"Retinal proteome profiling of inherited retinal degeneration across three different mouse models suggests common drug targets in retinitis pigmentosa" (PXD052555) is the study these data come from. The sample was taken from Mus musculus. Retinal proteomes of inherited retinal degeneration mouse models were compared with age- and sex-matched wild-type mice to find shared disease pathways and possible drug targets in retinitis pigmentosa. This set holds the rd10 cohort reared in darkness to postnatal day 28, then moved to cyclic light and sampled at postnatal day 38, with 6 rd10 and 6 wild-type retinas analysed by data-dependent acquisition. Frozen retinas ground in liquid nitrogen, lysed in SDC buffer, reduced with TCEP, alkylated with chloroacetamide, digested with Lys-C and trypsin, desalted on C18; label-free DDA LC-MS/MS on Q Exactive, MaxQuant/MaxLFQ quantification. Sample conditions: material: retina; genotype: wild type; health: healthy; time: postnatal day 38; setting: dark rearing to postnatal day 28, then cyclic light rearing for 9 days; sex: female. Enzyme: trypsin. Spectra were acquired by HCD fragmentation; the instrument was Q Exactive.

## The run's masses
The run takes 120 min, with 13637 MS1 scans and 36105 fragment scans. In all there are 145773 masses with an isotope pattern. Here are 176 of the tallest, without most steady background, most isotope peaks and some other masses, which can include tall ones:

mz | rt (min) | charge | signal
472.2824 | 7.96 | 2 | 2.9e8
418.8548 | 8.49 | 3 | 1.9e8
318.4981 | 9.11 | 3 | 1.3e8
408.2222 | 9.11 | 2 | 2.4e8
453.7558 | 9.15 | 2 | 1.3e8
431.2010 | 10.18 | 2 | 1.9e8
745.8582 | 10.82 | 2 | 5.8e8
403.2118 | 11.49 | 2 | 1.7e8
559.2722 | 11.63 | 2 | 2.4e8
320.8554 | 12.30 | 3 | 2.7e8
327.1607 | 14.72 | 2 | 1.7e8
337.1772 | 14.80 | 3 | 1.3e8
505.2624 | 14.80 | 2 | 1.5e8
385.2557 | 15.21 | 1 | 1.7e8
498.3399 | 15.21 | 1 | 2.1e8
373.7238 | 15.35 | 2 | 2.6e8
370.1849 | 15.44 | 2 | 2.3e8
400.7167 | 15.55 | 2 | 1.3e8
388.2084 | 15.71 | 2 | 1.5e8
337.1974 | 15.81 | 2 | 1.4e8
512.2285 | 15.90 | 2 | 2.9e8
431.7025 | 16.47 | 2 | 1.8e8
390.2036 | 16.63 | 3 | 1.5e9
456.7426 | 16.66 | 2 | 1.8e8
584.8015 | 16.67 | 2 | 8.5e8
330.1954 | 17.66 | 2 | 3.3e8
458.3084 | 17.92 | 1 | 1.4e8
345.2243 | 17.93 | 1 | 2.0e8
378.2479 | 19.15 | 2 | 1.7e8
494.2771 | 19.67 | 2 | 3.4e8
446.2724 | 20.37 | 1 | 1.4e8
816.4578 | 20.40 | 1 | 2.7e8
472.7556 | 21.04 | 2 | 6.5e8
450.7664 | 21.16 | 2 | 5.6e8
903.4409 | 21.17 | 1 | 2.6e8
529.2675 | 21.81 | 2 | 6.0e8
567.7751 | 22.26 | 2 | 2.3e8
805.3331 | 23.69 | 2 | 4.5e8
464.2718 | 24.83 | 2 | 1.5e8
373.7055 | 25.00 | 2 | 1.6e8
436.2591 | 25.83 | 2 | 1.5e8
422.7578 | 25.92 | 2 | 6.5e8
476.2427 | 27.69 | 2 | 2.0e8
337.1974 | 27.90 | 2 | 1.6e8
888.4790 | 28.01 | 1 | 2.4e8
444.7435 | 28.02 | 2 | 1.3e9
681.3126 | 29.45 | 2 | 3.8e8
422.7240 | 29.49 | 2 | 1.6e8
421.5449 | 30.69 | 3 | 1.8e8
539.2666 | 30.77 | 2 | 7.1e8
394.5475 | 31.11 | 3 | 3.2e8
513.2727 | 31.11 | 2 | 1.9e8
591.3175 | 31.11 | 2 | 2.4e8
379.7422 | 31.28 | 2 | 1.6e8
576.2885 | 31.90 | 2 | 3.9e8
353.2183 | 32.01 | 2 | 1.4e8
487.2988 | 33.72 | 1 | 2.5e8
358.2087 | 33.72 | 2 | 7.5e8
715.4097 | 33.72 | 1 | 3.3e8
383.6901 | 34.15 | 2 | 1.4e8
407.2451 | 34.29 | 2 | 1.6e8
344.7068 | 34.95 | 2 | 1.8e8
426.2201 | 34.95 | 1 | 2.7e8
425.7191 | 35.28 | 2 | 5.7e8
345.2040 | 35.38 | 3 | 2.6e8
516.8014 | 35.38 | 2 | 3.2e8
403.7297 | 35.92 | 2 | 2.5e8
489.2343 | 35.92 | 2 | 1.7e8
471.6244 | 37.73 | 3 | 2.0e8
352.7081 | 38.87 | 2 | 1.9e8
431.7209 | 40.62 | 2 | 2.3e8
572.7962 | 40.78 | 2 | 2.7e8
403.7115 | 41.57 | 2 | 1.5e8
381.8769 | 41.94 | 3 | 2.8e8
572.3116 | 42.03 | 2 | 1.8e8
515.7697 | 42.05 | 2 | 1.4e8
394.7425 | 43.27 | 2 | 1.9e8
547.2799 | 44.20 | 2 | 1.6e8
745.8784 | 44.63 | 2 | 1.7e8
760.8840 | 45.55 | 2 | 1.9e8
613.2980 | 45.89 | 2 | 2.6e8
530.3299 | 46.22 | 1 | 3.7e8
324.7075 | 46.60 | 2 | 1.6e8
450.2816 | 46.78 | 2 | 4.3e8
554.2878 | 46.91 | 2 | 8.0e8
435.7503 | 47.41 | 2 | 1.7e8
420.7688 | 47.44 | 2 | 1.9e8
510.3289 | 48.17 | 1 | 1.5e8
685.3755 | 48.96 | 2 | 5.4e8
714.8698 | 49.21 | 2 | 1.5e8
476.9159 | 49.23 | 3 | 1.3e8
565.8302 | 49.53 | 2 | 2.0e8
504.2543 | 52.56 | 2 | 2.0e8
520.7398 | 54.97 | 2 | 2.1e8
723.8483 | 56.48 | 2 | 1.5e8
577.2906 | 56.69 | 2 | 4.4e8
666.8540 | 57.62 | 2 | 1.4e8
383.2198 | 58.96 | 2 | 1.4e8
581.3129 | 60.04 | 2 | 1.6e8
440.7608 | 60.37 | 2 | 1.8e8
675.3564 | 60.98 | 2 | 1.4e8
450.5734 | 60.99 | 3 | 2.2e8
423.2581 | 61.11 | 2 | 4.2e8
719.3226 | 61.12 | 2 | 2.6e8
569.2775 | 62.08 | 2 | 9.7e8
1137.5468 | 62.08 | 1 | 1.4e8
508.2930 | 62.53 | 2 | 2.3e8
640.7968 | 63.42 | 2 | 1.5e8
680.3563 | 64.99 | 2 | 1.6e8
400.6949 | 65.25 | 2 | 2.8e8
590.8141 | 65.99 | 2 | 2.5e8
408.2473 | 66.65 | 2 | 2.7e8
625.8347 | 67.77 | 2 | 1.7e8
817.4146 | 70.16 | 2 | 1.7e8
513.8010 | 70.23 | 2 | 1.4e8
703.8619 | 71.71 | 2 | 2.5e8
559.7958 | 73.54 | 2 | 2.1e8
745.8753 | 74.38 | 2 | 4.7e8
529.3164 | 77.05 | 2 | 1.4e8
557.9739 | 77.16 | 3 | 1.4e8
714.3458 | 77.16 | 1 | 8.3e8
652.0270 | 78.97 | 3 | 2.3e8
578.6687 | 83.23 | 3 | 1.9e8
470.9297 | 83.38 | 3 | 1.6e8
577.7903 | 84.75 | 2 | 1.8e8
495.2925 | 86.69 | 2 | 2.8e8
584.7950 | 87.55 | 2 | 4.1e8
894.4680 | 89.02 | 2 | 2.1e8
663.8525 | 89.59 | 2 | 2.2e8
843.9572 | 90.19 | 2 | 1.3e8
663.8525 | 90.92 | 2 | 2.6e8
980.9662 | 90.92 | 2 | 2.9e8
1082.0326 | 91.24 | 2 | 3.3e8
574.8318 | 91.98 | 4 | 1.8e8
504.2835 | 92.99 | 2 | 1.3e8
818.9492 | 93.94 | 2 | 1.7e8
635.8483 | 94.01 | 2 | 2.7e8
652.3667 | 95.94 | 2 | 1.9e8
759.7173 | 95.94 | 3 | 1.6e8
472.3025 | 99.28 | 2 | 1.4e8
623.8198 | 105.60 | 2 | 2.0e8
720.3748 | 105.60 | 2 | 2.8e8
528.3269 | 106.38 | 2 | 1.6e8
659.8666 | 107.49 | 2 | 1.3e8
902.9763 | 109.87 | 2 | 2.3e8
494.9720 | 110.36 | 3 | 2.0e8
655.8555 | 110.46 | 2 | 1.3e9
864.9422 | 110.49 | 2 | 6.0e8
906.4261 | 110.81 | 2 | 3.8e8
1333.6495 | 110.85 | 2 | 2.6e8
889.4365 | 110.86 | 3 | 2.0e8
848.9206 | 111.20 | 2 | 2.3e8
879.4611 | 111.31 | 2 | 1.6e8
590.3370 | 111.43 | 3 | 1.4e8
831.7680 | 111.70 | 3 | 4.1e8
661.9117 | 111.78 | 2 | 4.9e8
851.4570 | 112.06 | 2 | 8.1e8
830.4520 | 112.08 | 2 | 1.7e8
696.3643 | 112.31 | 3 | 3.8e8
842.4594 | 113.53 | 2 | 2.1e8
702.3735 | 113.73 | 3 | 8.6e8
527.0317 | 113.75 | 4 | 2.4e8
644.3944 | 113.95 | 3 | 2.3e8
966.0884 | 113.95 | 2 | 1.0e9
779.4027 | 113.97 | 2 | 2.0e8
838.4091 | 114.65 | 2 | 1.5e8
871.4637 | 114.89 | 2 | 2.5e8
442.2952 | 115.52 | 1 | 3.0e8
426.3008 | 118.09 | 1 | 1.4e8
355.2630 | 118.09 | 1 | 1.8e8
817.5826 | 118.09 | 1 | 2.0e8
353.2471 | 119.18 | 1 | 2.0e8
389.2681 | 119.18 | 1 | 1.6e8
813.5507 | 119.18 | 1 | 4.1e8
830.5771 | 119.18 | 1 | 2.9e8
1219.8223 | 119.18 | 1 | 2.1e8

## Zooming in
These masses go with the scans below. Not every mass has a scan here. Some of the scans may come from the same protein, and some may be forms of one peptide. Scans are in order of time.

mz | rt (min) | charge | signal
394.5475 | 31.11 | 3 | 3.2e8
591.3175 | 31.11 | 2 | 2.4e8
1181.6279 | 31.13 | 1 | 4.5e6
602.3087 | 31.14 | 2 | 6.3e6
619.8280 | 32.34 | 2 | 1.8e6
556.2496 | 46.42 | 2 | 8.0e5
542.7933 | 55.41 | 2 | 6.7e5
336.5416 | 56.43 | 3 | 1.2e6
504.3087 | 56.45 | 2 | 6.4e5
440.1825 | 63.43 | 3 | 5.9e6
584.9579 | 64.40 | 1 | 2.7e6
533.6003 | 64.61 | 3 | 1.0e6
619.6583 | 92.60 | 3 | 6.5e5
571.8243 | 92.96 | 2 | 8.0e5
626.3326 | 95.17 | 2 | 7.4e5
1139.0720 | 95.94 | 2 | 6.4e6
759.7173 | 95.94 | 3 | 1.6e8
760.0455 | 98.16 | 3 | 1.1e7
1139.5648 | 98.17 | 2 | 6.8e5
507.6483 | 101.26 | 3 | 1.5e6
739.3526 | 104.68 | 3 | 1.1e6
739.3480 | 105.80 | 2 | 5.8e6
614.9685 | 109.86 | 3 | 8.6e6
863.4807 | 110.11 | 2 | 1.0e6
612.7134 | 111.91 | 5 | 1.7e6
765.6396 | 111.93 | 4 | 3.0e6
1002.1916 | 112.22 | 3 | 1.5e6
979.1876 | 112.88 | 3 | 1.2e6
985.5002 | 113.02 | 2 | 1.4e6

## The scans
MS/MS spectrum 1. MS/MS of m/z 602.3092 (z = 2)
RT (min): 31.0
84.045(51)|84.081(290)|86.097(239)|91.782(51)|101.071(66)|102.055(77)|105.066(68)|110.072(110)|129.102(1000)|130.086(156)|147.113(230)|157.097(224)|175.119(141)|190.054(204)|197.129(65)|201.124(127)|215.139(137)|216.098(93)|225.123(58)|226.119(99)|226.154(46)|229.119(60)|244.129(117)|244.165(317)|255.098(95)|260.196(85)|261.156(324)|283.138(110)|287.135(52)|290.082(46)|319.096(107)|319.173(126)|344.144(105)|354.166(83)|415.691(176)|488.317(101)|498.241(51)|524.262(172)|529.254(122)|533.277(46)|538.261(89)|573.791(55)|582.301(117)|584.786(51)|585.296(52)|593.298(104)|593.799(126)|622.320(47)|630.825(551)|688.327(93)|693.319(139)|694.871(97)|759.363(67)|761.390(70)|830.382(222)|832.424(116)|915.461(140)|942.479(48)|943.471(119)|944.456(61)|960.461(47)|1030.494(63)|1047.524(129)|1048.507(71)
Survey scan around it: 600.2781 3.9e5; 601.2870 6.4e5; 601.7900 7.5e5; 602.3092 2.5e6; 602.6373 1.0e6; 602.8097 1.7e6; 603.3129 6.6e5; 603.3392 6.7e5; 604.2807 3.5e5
Peak assignments: 84.045 imm Q-NH3 | 84.081 imm K-NH3 | 86.097 imm L/I | 101.071 imm Q | 110.072 imm H | 129.102 a(2) | 130.086 y(1)-NH3 | 147.113 y(1) | 157.097 b(2) | 216.098 internal-SQ | 226.119 b(3)-H2O | 244.129 b(3) | 261.156 y(2) | 287.135 internal-SQA | 415.691 b(8)++ | 524.262 y(9)++ | 529.254 b(10)++ | 573.791 y(10)++ | 593.298 prec-H2O++ | 593.799 prec-NH3++ | 693.319 b(7) | 761.390 y(6) | 830.382 b(8) | 832.424 y(7) | 915.461 a(9) | 942.479 y(8)-H2O | 943.471 b(9) | 1030.494 y(9)-NH3 | 1047.524 y(9)
Best candidate: GVSQAVEHINK plus a sodium ion in place of a proton (+21.982 Da), site not determined
How sure: 90%

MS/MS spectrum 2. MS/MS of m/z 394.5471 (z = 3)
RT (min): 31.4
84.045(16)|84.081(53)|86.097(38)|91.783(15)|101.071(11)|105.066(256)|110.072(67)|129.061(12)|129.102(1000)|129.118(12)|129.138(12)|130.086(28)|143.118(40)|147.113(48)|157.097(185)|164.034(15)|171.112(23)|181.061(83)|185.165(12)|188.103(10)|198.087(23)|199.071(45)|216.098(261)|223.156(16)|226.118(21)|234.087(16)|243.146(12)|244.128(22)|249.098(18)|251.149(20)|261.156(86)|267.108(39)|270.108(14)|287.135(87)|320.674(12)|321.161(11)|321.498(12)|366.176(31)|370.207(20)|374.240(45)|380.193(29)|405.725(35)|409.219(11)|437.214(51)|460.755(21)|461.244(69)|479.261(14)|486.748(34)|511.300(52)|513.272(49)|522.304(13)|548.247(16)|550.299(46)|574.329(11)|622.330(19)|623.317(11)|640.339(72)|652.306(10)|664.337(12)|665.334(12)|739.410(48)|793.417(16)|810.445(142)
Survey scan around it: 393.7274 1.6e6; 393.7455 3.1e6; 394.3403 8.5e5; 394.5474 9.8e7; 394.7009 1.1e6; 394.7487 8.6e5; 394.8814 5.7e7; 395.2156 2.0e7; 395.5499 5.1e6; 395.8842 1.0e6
Against scan 1, the neutral mass is about 21.98 Da lighter. Shared peaks include scan 1's b(2), b(3), y(1) and y(2). Shifted by that mass, divided by the ion's charge: that scan's y(6) to 739.410, y(7) to 810.445, y(9)++ to 513.272.
Peak assignments: 84.045 imm E-H2O | 84.081 imm K-NH3 | 86.097 imm L/I | 101.071 imm Q | 110.072 imm H | 129.102 a(2) | 130.086 y(1)-NH3 | 143.118 internal-AV-CO | 147.113 y(1) | 157.097 b(2) | 171.112 internal-AV | 188.103 internal-SQ-CO | 198.087 internal-SQ-H2O | 216.098 internal-SQ | 223.156 internal-HI-CO | 226.118 b(3)-H2O | 243.146 y(2)-H2O | 244.128 b(3) | 249.098 internal-EH-H2O | 251.149 internal-HI | 261.156 y(2) | 267.108 internal-EH | 287.135 internal-SQA | 320.674 y(5)++ | 366.176 internal-VEH | 370.207 y(6)++ | 374.240 y(3) | 380.193 internal-EHI | 405.725 y(7)++ | 437.214 internal-AVEH | 460.755 y(8)-H2O++ | 461.244 b(9)++ | 479.261 internal-VEHI | 511.300 y(4) | 513.272 y(9)++ | 622.330 y(5)-H2O | 623.317 y(5)-NH3 | 640.339 y(5) | 739.410 y(6) | 793.417 y(7)-NH3 | 810.445 y(7)
Best candidate: GVSQAVEHINK
How sure: 99%

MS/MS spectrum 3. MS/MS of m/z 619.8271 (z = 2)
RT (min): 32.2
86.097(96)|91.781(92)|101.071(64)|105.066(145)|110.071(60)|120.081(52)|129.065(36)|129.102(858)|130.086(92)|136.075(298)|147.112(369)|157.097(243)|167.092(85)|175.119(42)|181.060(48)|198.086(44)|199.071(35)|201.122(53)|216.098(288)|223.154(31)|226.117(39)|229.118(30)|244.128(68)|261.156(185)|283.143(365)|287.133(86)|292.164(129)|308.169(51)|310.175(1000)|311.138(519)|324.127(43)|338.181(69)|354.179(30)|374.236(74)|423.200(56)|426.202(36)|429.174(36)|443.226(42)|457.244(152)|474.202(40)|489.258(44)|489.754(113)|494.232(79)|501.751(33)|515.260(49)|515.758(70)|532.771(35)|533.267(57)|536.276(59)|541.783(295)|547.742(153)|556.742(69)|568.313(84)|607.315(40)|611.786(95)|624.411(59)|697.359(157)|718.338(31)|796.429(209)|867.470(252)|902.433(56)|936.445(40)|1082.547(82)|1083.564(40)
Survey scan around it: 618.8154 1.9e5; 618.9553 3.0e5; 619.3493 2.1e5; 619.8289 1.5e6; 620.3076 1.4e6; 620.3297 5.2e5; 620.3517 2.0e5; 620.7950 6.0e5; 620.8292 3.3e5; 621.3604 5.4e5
Relative to scan 2, the neutral mass is about 57.02 Da heavier. The peaks in common include scan 2's b(2), b(3), y(1), y(2) and y(3). Moved by the same mass, divided by the ion's charge: that scan's b(9)++ to 489.754, y(4) to 568.313, y(5) to 697.359, y(6) to 796.429, y(7) to 867.470.
Peak assignments: 86.097 imm L/I | 101.071 imm Q | 110.071 imm H | 129.102 a(2) | 130.086 y(1)-NH3 | 147.112 y(1) | 157.097 b(2) | 198.086 internal-SQ-H2O | 201.122 internal-VE-CO | 216.098 internal-SQ | 226.117 b(3)-H2O | 229.118 internal-VE | 244.128 b(3) | 261.156 y(2) | 287.133 internal-SQA | 308.169 internal-H[+57.0215]I | 324.127 internal-EH[+57.0215] | 354.179 b(4)-H2O | 374.236 y(3) | 423.200 internal-VEH[+57.0215] | 426.202 b(5)-NH3 | 443.226 b(5) | 489.258 y(8)-H2O++ | 489.754 b(9)++ | 494.232 internal-AVEH[+57.0215] | 532.771 y(9)-H2O++ | 533.267 y(9)-NH3++ | 541.783 y(9)++ | 568.313 y(4) | 697.359 y(5) | 796.429 y(6) | 867.470 y(7) | 1082.547 y(9)
Best candidate: GVSQAVEH[+57.0215]INK
How sure: 75%

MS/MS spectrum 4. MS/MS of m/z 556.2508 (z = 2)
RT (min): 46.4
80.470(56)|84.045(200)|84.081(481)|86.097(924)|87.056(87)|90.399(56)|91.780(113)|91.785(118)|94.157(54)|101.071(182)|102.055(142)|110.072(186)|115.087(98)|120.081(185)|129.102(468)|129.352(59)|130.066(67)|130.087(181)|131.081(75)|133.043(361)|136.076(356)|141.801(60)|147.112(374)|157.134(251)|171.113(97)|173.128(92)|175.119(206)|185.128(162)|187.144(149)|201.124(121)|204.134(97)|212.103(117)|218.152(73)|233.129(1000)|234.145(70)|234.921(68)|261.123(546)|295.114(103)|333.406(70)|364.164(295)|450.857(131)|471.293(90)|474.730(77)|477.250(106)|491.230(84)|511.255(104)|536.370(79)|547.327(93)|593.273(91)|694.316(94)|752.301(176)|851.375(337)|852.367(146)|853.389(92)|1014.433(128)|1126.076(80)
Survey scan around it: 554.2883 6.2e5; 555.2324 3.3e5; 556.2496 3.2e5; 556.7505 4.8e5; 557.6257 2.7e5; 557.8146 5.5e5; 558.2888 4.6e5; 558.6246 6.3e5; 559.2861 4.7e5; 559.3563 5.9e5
Peak assignments: 84.081 imm K-NH3 | 86.097 imm L/I | 129.102 y(1)-H2O | 130.087 y(1)-NH3 | 133.043 imm C(cam) | 136.076 imm Y | 147.112 y(1) | 204.134 y(2) | 233.129 a(2) | 261.123 b(2) | 364.164 y(3) | 477.250 y(4) | 752.301 y(6) | 851.375 y(7) | 1014.433 y(8)
Best candidate: PYVC[+57.0215]DIC[+57.0215]GK
How sure: 95%

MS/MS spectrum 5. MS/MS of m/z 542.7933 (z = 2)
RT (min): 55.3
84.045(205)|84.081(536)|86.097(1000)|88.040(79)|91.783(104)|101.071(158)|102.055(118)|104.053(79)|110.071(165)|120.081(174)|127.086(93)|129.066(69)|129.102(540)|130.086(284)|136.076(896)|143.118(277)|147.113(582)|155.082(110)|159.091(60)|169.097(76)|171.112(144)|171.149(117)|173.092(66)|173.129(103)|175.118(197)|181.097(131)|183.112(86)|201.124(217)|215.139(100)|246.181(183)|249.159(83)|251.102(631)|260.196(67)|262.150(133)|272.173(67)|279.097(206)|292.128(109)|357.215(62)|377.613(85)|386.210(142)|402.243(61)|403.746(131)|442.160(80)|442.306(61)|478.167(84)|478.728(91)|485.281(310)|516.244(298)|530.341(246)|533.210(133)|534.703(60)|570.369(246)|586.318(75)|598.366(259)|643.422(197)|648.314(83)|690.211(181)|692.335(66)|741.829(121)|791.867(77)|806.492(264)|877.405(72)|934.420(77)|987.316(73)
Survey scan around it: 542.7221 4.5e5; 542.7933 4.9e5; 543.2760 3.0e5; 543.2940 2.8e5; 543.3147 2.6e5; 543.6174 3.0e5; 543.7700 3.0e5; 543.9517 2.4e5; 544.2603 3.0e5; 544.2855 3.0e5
Peak assignments: 84.081 imm K-NH3 | 86.097 imm L/I | 88.040 a(1) | 129.102 y(1)-H2O | 130.086 y(1)-NH3 | 136.076 imm Y | 147.113 y(1) | 251.102 a(2) | 279.097 b(2) | 403.746 y(6)++ | 442.160 b(3) | 485.281 y(7)++ | 530.341 y(4) | 643.422 y(5) | 806.492 y(6)
Best candidate: DYYINIRK
How sure: 99%

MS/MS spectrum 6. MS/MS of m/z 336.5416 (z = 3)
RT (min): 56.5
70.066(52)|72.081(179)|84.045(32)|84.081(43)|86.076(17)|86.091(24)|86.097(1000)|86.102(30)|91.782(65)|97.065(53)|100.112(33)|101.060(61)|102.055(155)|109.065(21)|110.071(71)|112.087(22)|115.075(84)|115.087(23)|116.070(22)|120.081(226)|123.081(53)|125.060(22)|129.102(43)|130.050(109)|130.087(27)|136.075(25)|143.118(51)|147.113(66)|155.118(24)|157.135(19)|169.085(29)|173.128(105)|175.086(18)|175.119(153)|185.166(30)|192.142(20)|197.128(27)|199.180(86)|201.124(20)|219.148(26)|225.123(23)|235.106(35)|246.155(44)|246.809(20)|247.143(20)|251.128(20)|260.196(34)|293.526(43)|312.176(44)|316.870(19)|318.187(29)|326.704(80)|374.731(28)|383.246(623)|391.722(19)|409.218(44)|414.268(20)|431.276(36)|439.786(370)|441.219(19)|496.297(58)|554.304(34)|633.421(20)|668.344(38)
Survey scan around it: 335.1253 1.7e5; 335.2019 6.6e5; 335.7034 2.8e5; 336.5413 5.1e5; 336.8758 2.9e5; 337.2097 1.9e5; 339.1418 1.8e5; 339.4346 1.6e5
Peak assignments: 86.097 imm L/I | 102.055 a(1) | 110.071 imm H | 112.087 imm R-NH3 | 130.050 b(1) | 175.119 y(1) | 225.123 b(2)-H2O | 246.155 y(2) | 293.526 y(7)+++ | 318.187 y(5)-NH3++ | 326.704 y(5)++ | 374.731 y(6)-NH3++ | 383.246 y(6)++ | 431.276 y(7)-NH3++ | 439.786 y(7)++ | 496.297 y(4)
Best candidate: [+42.0106]-SILRIHAR
How sure: 99%

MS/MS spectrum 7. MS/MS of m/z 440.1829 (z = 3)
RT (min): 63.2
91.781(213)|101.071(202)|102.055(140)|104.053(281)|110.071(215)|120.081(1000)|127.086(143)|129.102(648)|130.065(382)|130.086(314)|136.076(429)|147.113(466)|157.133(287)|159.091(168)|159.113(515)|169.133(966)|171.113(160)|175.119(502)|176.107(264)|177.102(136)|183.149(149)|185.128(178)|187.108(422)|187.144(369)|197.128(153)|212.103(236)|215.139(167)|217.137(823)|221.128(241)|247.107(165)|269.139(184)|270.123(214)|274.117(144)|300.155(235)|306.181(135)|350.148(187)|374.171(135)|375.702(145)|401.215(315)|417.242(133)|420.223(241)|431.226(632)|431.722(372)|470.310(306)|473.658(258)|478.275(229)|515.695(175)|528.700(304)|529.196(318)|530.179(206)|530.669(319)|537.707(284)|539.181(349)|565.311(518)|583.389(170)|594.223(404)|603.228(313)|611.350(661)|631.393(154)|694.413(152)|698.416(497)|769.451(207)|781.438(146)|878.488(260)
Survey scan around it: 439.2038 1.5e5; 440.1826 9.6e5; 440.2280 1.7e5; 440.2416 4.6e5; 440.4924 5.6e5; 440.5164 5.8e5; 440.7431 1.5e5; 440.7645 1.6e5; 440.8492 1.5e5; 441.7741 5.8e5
Peak assignments: 102.055 imm E | 104.053 imm M | 129.102 y(1)-H2O | 130.086 y(1)-NH3 | 147.113 y(1) | 217.137 a(2) | 528.700 y(9)-H2O++ | 529.196 y(4) | 537.707 y(9)++ | 594.223 y(10)-H2O++ | 603.228 y(10)++
Best candidate: LMIEMDGTENK and a calcium ion in place of two protons (+37.947 Da), position not fixed by the fragments
How sure: 40%

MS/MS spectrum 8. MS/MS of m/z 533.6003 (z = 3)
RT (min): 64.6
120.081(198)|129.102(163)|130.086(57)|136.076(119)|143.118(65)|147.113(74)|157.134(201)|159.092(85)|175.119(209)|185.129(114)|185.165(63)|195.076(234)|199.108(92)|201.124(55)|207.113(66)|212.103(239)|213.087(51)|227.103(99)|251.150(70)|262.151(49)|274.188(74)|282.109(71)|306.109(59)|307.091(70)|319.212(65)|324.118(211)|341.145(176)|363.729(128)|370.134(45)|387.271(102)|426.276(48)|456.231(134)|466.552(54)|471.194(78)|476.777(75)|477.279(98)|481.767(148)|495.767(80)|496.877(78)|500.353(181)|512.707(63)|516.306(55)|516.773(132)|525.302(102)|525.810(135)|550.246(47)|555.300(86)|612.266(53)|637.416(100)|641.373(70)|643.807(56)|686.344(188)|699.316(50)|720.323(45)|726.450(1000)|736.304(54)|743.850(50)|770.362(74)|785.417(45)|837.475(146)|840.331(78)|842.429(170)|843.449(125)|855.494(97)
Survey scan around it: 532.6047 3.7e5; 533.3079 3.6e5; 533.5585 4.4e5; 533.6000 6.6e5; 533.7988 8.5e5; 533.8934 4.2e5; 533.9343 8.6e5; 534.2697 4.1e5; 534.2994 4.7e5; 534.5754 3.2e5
Peak assignments: 157.134 a(2) | 159.092 imm W | 175.119 y(1) | 185.129 b(2) | 456.231 y(3) | 555.300 y(4) | 643.807 y(11)++ | 686.344 y(5) | 842.429 y(7)
Best candidate: LAQSNGWGVMVSH[+57.0215]R
How sure: 75%

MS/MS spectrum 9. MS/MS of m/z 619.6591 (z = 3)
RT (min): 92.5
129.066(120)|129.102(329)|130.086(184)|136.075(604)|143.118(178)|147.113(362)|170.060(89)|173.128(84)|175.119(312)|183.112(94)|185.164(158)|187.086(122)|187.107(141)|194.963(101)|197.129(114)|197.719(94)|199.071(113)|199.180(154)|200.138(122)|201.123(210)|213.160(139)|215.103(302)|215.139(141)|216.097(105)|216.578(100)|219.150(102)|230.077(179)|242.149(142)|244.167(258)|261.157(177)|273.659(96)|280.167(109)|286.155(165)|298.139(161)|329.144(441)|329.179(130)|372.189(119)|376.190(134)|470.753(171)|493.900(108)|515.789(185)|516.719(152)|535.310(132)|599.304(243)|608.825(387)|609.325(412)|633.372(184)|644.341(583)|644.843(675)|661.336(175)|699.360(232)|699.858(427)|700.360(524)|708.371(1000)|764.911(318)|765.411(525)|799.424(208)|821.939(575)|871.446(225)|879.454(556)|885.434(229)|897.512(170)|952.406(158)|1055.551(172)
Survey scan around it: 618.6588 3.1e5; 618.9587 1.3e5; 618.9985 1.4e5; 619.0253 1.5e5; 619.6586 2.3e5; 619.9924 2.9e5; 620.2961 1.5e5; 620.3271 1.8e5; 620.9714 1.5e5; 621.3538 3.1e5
Peak assignments: 175.119 y(1) | 187.107 a(2) | 215.103 b(2) | 329.144 b(3) | 515.789 y(8)++ | 608.825 y(10)++ | 609.325 y(10)++ M+1 | 644.341 y(11)++ | 644.843 y(11)++ M+1 | 699.360 y(12)-H2O++ | 699.858 y(12)-NH3++ | 700.360 y(12)-NH3++ M+1 | 708.371 y(12)++ | 764.911 y(13)++ | 765.411 y(13)++ M+1 | 799.424 y(6)-NH3 | 821.939 y(14)++ | 879.454 y(15)++
Best candidate: VDNIQAGELTEGIWRR
How sure: 99%

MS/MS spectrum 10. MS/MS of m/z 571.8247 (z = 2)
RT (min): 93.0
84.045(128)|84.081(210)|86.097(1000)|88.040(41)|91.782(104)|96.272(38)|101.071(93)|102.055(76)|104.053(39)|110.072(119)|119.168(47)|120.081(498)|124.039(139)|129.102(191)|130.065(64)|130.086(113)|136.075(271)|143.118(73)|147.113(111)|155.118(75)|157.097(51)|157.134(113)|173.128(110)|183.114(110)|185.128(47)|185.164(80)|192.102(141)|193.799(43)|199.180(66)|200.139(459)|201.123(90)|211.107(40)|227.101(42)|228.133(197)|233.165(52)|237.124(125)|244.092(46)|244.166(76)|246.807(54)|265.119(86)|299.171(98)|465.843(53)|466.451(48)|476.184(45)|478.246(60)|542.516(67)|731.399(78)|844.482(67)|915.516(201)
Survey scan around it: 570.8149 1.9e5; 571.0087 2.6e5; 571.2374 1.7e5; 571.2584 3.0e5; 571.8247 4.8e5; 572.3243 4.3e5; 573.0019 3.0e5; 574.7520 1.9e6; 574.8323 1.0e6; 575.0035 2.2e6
Peak assignments: none
Best candidate: unidentified

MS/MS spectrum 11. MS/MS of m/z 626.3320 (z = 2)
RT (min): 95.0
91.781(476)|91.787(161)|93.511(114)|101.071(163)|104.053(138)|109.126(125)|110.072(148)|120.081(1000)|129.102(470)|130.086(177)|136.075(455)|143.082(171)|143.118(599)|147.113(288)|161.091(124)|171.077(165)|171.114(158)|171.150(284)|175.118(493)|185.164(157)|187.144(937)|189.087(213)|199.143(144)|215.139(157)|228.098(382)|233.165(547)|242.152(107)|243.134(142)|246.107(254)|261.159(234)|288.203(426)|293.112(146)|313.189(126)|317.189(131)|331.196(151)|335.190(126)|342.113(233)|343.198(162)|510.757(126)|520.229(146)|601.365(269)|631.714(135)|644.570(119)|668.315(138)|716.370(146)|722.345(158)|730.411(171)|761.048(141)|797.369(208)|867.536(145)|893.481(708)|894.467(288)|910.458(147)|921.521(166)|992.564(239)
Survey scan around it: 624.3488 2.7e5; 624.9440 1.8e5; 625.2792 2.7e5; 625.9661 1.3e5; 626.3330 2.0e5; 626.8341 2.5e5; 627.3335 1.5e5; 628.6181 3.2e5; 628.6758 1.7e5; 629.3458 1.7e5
Peak assignments: 136.075 imm Y | 161.091 a(2) | 171.077 b(2)-H2O | 175.118 y(1) | 189.087 b(2) | 228.098 b(3)-H2O | 246.107 b(3) | 288.203 y(2) | 601.365 y(5) | 722.345 b(7) | 730.411 y(6) | 893.481 y(7)
Best candidate: STGIYEALELR
How sure: 99%

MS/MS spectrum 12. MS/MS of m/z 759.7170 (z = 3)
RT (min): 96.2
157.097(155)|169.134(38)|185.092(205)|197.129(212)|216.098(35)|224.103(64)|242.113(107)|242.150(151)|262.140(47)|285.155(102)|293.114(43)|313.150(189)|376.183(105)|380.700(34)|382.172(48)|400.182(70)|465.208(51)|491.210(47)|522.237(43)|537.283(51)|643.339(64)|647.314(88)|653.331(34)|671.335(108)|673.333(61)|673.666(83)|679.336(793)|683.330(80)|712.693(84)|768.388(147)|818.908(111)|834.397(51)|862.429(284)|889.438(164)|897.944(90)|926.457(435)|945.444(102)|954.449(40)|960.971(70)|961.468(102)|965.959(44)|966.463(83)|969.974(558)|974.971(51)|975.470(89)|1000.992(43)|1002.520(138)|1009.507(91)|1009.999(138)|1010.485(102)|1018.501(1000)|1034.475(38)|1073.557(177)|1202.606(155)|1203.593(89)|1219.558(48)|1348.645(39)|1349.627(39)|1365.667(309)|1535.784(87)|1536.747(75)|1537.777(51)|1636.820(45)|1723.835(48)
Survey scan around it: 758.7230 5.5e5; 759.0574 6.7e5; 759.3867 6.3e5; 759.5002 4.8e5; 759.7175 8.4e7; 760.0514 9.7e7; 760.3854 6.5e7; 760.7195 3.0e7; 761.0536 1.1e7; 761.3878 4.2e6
Peak assignments: 157.097 internal-PS-CO | 169.134 internal-VP-CO | 185.092 internal-PS | 197.129 internal-VP | 216.098 internal-SGA | 224.103 internal-PSG-H2O | 242.113 internal-PSG | 242.150 b(3) | 262.140 y(2) | 293.114 internal-YE | 313.150 internal-PSGA | 376.183 y(3) | 380.700 y(6)++ | 400.182 internal-PSGAS | 491.210 y(4) | 537.283 y(9)++ | 647.314 y(5) | 679.336 y(19)+++ | 683.330 y(11)++ | 768.388 y(13)++ | 818.908 y(14)++ | 862.429 y(15)++ | 889.438 y(7) | 897.944 y(16)++ | 926.457 y(17)++ | 960.971 y(18)-H2O++ | 961.468 y(18)-NH3++ | 969.974 y(18)++ | 1002.520 y(8) | 1018.501 y(19)++ | 1073.557 y(9) | 1202.606 y(10) | 1348.645 y(11)-NH3 | 1365.667 y(11) | 1636.820 y(14)
Best candidate: AAVPSGASTGIYEALELRDNDK
How sure: 99%

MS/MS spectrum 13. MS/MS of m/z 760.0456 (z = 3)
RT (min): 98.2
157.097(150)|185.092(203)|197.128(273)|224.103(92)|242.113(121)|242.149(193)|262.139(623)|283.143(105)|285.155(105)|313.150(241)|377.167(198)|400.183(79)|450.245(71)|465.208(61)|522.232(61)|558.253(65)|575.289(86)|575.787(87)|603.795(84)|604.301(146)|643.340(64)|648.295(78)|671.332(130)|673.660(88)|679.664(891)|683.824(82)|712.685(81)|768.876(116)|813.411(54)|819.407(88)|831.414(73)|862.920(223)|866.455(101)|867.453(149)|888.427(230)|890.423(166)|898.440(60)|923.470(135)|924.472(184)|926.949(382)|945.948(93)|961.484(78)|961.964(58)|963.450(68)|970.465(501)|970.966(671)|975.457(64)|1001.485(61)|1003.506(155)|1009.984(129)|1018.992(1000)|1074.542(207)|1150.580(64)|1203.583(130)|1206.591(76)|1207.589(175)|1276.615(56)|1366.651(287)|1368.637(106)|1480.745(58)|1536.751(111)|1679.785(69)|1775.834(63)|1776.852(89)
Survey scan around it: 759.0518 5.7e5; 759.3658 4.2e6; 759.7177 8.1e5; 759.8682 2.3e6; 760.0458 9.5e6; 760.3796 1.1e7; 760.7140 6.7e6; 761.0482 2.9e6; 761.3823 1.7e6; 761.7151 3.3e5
Relative to scan 12, this peptide measures about 0.99 Da heavier. Recurring here: scan 12's b(3) and y(2). Moved by the same mass: that scan's y(3) to 377.167, y(5) to 648.295, y(7) to 890.423, y(8) to 1003.506, y(9) to 1074.542.
Peak assignments: 157.097 internal-PS-CO | 185.092 internal-PS | 197.128 internal-VP | 224.103 internal-PSG-H2O | 242.113 internal-PSG | 242.149 b(3) | 262.139 y(2) | 313.150 internal-PSGA | 377.167 y(3) | 400.183 internal-PSGAS | 648.295 y(5) | 679.664 y(19)+++ | 683.824 y(11)++ | 712.685 y(20)+++ | 768.876 y(13)++ | 819.407 y(14)++ | 862.920 y(15)++ | 890.423 y(7) | 898.440 y(16)++ | 926.949 y(17)++ | 970.465 y(18)++ | 970.966 y(18)++ M+1 | 1003.506 y(8) | 1009.984 y(19)-H2O++ | 1018.992 y(19)++ | 1074.542 y(9) | 1203.583 y(10) | 1366.651 y(11) | 1536.751 y(13)
Best candidate: AAVPSGASTGIYEALELRDN[+0.9840]DK
How sure: 99%

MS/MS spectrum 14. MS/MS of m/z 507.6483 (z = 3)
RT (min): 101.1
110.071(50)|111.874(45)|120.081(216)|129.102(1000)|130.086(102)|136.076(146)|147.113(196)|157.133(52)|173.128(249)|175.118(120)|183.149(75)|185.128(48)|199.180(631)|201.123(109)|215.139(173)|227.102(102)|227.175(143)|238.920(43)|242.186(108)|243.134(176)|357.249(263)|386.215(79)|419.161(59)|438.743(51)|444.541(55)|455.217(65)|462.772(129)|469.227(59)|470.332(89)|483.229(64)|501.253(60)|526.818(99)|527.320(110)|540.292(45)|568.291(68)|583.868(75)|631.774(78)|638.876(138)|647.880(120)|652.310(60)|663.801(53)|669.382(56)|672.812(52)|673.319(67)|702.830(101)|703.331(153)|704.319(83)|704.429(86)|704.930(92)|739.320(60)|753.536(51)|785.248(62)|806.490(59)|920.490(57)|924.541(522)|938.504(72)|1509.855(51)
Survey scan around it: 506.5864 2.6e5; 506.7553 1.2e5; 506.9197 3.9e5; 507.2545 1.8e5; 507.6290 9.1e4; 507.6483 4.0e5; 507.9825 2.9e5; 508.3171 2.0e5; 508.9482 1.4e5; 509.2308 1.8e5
Peak assignments: 129.102 y(1)-H2O | 130.086 y(1)-NH3 | 147.113 y(1) | 199.180 a(2) | 227.175 b(2) | 242.186 y(2)-H2O | 357.249 y(3) | 462.772 y(8)++ | 470.332 y(4) | 526.818 y(9)++ | 527.320 y(9)++ M+1 | 638.876 y(11)-H2O++ | 647.880 y(11)++ | 704.429 y(12)++ | 704.930 y(12)++ M+1 | 924.541 y(8)
Best candidate: LLEIKPEVELPLK
How sure: 99%

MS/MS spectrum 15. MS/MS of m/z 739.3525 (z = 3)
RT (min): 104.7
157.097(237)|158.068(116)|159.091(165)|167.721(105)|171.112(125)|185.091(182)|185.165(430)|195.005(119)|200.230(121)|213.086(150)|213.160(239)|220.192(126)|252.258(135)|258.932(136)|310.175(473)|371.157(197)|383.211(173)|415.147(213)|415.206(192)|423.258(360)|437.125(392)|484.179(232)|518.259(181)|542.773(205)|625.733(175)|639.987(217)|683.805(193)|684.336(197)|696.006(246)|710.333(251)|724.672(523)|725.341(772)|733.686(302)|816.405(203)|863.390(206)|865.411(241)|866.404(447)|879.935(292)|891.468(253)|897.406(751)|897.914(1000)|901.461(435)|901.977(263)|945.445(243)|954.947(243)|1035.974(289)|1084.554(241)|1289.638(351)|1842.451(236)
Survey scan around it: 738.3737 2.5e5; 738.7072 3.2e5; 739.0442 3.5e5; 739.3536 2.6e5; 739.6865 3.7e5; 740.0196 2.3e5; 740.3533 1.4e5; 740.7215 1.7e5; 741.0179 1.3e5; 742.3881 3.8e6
Peak assignments: 157.097 a(2) | 185.091 b(2) | 310.175 y(2) | 415.147 b(4) | 423.258 y(3) | 542.773 y(9)++ | 683.805 b(12)++ | 733.686 prec-NH3+++ | 897.406 b(16)++ | 897.914 b(16)++ M+1 | 901.461 y(15)++ | 945.445 b(17)-NH3++
Best candidate: SPDDPSRYITPDQLADLYK with a sodium ion in place of a proton (+21.982 Da); the site is not settled
How sure: 40%

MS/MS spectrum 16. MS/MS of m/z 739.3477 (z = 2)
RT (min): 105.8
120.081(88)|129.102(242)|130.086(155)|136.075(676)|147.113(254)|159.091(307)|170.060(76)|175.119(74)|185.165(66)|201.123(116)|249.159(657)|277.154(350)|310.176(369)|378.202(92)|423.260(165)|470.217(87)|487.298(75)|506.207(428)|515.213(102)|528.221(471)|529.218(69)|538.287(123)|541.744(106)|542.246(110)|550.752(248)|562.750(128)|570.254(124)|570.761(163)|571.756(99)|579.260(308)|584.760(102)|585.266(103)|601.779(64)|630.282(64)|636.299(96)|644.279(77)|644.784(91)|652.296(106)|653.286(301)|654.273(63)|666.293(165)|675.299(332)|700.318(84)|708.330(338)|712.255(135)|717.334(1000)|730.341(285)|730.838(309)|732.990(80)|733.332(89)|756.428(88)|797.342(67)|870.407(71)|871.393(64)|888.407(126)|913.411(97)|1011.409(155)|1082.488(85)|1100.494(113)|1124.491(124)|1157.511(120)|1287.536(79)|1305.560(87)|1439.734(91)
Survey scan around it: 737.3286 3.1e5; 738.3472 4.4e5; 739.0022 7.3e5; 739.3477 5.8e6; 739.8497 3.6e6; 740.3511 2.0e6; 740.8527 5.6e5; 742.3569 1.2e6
Peak assignments: 129.102 y(1)-H2O | 130.086 y(1)-NH3 | 136.075 imm Y | 147.113 y(1) | 249.159 a(2) | 277.154 b(2) | 310.176 y(2) | 378.202 b(3) | 423.260 y(3) | 538.287 y(4) | 541.744 y(9)-H2O++ | 542.246 y(9)-H2O++ M+1 | 550.752 y(9)++ | 730.341 prec-H2O++ | 730.838 prec-NH3++ | 1082.488 y(9)-H2O | 1100.494 y(9)
Best candidate: YITPDQLADLYK with a calcium ion in place of two protons (+37.947 Da) (unlocalised)
How sure: 90%

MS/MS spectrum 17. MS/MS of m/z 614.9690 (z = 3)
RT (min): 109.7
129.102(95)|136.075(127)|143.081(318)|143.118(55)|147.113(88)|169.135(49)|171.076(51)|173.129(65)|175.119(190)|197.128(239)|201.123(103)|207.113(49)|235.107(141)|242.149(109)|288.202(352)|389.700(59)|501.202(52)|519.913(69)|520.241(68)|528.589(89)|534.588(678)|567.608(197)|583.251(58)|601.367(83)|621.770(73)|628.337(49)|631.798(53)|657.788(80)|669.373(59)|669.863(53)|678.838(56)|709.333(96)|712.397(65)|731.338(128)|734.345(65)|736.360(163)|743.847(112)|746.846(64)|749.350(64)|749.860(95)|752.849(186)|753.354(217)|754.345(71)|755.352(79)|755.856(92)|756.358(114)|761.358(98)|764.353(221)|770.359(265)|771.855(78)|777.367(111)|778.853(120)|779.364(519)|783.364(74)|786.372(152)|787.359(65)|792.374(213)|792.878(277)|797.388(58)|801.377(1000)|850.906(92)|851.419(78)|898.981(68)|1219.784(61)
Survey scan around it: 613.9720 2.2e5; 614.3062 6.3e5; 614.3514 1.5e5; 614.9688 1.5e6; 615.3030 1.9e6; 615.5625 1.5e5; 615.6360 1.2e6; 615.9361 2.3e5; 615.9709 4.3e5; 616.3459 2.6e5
Peak assignments: 136.075 imm Y | 143.081 b(2) | 175.119 y(1) | 242.149 b(3) | 288.202 y(2) | 534.588 y(15)+++ | 567.608 y(16)+++ | 601.367 y(5) | 709.333 y(13)++ | 743.847 y(14)-H2O++ | 752.849 y(14)++ | 753.354 y(14)++ M+1 | 792.374 y(15)-H2O++ | 792.878 y(15)-H2O++ M+1 | 801.377 y(15)++ | 850.906 y(16)++
Best candidate: AAVPSGASTGIYEALELR + a calcium ion in place of two protons (+37.947 Da) (site open)
How sure: 40%

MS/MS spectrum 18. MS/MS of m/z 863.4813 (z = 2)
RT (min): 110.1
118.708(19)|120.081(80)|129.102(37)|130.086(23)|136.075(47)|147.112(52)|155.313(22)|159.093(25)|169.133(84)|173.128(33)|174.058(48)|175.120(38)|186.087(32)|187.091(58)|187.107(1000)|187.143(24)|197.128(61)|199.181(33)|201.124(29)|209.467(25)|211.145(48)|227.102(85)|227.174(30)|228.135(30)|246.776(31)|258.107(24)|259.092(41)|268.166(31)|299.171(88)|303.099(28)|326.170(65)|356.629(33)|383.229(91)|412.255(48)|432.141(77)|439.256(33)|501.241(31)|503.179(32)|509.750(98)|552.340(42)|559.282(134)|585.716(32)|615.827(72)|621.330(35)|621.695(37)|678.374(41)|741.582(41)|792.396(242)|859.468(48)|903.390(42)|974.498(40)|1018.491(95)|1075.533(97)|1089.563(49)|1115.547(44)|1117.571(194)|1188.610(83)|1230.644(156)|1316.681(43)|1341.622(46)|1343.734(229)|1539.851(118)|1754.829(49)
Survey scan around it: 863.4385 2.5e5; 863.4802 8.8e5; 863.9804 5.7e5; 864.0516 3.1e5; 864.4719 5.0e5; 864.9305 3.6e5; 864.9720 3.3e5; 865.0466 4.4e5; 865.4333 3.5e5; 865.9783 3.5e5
Peak assignments: 169.133 internal-PV-CO | 187.107 y(2) | 197.128 internal-PV | 199.181 internal-IL-CO | 211.145 internal-LP | 227.102 internal-PE | 227.174 internal-IL | 268.166 y(3)-H2O | 326.170 internal-PEV | 383.229 y(4) | 439.256 internal-PEVI | 501.241 b(10)-NH3++ | 509.750 b(10)++ | 552.340 internal-PEVIL | 559.282 b(11)++ | 615.827 b(12)++ | 621.330 b(6) | 792.396 b(8) | 1018.491 b(10) | 1089.563 a(11) | 1117.571 b(11) | 1230.644 b(12) | 1343.734 b(13) | 1539.851 b(15)
Best candidate: HIADLAGNPEVILPVPA
How sure: 90%

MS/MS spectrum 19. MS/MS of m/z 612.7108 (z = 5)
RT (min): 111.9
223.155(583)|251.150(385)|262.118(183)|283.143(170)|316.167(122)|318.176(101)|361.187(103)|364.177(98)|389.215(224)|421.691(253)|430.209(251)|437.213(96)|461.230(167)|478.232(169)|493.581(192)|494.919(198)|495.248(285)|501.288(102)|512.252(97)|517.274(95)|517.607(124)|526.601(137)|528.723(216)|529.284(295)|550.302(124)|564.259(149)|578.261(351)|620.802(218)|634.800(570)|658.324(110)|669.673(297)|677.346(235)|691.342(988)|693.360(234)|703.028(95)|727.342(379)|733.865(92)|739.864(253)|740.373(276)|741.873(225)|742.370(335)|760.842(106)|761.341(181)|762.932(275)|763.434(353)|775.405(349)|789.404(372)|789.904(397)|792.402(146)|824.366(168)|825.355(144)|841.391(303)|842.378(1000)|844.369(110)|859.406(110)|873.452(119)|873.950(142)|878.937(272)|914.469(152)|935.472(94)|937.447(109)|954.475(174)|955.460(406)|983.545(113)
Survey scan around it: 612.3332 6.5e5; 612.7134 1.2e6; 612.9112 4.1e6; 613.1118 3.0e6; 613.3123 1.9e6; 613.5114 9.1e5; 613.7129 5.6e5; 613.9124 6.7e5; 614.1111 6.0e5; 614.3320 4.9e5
Peak assignments: 223.155 a(2) | 251.150 b(2) | 262.118 internal-FN | 316.167 internal-PAF | 318.176 y(3) | 361.187 internal-FNV | 364.177 y(8)++ | 389.215 y(4) | 430.209 internal-PAFN | 437.213 b(4) | 494.919 y(15)+++ | 528.723 b(10)++ | 550.302 b(5) | 578.261 b(11)++ | 634.800 b(12)++ | 691.342 b(13)++ | 693.360 y(14)++ | 727.342 y(8) | 739.864 b(14)++ | 740.373 b(14)++ M+1 | 741.873 y(15)++ | 742.370 y(15)++ M+1 | 789.404 b(15)++ | 789.904 b(15)++ M+1 | 792.402 b(8) | 824.366 y(9)-NH3 | 841.391 y(9) | 873.452 b(17)++ | 873.950 b(17)++ M+1 | 937.447 y(10)-NH3 | 954.475 y(10)
Best candidate: HIADLAGNPEVILPVPAFNVINGGSHAGNK with a calcium ion in place of two protons (+37.947 Da) (unlocalised)
How sure: 90%

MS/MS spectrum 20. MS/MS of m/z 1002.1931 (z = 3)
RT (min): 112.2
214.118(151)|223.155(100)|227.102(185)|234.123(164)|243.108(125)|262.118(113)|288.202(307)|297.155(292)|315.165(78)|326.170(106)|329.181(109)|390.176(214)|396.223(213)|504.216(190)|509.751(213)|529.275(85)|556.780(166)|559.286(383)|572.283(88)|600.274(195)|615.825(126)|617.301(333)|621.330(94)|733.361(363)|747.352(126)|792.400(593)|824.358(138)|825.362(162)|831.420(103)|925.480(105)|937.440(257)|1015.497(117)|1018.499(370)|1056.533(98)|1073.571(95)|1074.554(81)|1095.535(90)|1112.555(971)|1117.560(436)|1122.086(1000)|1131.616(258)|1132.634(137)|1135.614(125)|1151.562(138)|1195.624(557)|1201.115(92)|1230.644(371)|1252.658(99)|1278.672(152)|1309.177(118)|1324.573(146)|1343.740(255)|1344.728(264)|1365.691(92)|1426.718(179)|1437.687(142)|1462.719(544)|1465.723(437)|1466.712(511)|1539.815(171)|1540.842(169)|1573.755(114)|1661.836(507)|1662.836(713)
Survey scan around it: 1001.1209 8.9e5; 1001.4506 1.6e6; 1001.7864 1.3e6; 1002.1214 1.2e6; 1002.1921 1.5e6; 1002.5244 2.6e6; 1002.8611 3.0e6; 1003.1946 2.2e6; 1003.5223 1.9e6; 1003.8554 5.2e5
Peak assignments: none
Best candidate: none found

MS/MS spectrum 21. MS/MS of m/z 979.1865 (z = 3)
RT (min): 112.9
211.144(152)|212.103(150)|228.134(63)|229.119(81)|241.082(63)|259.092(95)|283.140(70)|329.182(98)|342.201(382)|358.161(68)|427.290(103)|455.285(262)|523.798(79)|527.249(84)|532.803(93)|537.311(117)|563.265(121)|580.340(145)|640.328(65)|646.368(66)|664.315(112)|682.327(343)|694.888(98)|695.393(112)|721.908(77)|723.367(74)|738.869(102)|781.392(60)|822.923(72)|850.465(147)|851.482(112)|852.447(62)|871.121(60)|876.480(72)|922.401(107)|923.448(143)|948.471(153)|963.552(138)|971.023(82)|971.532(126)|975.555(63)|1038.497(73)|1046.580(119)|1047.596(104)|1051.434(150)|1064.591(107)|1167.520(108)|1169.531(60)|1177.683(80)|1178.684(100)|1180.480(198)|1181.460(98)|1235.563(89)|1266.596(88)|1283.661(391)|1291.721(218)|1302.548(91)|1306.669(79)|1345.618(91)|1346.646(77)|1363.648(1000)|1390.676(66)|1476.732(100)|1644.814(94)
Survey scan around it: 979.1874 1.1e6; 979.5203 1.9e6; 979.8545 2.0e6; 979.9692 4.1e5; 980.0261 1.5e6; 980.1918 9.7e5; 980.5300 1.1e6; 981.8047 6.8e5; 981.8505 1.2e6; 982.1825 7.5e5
Peak assignments: 211.144 b(2) | 212.103 internal-NP | 228.134 internal-QV | 229.119 internal-VE | 283.140 internal-NPA | 329.182 internal-TIN | 427.290 internal-VLTI | 527.249 internal-PDSQV | 537.311 y(4) | 640.328 internal-PDSQVL | 682.327 y(12)++ | 738.869 y(13)++ | 781.392 y(6) | 822.923 y(15)++ | 850.465 b(8) | 923.448 y(8) | 963.552 b(9) | 1038.497 y(9) | 1046.580 b(10)-H2O | 1064.591 b(10) | 1167.520 y(10) | 1177.683 b(11) | 1178.684 b(11) M+1 | 1266.596 y(11) | 1291.721 b(12) | 1306.669 y(24)++ | 1345.618 y(12)-H2O | 1363.648 y(12) | 1476.732 y(13) | 1644.814 y(15)
Best candidate: LPIPDSQVLTINPALPVEDAAEDYARK
How sure: 98%

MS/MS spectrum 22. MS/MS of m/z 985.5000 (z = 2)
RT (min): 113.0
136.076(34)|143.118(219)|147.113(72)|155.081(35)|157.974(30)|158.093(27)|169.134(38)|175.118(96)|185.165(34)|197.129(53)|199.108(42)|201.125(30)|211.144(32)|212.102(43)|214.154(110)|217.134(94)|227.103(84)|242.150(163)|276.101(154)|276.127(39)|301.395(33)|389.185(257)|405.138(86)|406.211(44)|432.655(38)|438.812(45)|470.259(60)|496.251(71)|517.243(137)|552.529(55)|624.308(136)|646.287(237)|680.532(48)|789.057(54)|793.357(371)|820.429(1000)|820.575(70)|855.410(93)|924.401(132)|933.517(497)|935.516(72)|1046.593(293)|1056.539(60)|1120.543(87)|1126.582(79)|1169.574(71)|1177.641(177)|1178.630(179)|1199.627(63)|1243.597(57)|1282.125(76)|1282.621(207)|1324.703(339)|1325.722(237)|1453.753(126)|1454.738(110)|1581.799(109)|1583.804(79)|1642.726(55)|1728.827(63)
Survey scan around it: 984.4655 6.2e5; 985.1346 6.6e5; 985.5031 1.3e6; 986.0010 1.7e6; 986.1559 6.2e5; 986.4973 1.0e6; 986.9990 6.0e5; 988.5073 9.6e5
Peak assignments: 143.118 a(1) | 158.093 y(1)-NH3 | 169.134 internal-PV-CO | 175.118 y(1) | 197.129 internal-PV | 211.144 internal-LP | 214.154 a(2) | 242.150 b(2) | 276.101 internal-M[+15.9949]Q | 389.185 b(3) | 496.251 y(4) | 517.243 b(4) | 624.308 y(6) | 646.287 b(5) | 793.357 b(6) | 820.429 y(8) | 924.401 b(7) | 933.517 y(9) | 1046.593 y(10) | 1177.641 y(11) | 1324.703 y(12) | 1453.753 y(13) | 1581.799 y(14) | 1728.827 y(15)
Best candidate: [+57.0215]-LAM[+15.9949]QEFMILPVGASSFR
How sure: 75%

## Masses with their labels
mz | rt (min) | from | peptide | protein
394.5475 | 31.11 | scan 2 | GVSQAVEHINK | Eno1
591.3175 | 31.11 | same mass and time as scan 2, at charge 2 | GVSQAVEHINK | Eno1
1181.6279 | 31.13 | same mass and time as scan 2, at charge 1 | GVSQAVEHINK | Eno1
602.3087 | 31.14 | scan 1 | GVSQAVEHINK plus a sodium ion in place of a proton (+21.982 Da), site not determined | Eno1
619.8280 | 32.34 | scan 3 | GVSQAVEH[+57.0215]INK (uncertain) | Eno1, if the peptide is right
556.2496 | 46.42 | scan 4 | PYVC[+57.0215]DIC[+57.0215]GK | Dpf3 (or a close relative)
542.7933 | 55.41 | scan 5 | DYYINIRK | Dhx15
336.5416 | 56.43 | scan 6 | [+42.0106]-SILRIHAR | Eno1
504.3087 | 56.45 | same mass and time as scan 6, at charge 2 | [+42.0106]-SILRIHAR | Eno1
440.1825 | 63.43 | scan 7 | LMIEMDGTENK + a calcium ion in place of two protons (+37.947 Da) (site open) (only a guess) | Eno1, if the peptide is right
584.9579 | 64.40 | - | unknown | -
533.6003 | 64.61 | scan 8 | LAQSNGWGVMVSH[+57.0215]R (uncertain) | Eno1 (or a close relative), if the peptide is right
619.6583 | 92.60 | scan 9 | VDNIQAGELTEGIWRR | Ssrp1
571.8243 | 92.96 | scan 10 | unknown | -
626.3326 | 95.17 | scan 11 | STGIYEALELR | Eno1 (or a close relative)
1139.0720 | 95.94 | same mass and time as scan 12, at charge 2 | AAVPSGASTGIYEALELRDNDK | Eno1
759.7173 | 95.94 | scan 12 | AAVPSGASTGIYEALELRDNDK | Eno1
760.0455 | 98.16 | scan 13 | AAVPSGASTGIYEALELRDN[+0.9840]DK | Eno1
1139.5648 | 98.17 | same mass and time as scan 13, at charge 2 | AAVPSGASTGIYEALELRDN[+0.9840]DK | Eno1
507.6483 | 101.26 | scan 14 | LLEIKPEVELPLK | Dpf3
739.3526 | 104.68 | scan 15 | SPDDPSRYITPDQLADLYK plus a sodium ion in place of a proton (+21.982 Da), site not determined (only a guess) | Eno1, if the peptide is right
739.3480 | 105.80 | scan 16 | YITPDQLADLYK with a calcium ion in place of two protons (+37.947 Da) (unlocalised) | Eno1
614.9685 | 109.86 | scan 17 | AAVPSGASTGIYEALELR and a calcium ion in place of two protons (+37.947 Da), position not fixed by the fragments (only a guess) | Eno1 (or a close relative), if the peptide is right
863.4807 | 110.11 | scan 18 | HIADLAGNPEVILPVPA | Eno1
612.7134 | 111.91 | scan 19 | HIADLAGNPEVILPVPAFNVINGGSHAGNK with a calcium ion in place of two protons (+37.947 Da); the site is not settled | Eno1
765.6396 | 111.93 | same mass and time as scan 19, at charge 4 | HIADLAGNPEVILPVPAFNVINGGSHAGNK with a calcium ion in place of two protons (+37.947 Da) (unlocalised) | Eno1
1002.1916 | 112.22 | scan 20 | unknown | -
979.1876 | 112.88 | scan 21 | LPIPDSQVLTINPALPVEDAAEDYARK | Pgls
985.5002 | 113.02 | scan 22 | [+57.0215]-LAM[+15.9949]QEFMILPVGASSFR (uncertain) | Eno1, if the peptide is right

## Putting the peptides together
- Scans 1, 2, 6, 11, 12, 13, 16, 18 and 19: 7 peptides of Alpha-enolase (Eno1, P17182). These scans cover residues 2-9, 33-54, 61-71, 133-162 and 270-281 of its 434 residues. 1 of the peptides could also come from a close relative. Scans 3, 7, 8, 15, 17 and 22 may belong here too.
- Scans 4 and 14: 2 peptides of Zinc finger protein DPF3 (Dpf3, P58269). These scans cover residues 95-107 and 197-205 of its 378 residues. 1 of the peptides could also come from a close relative.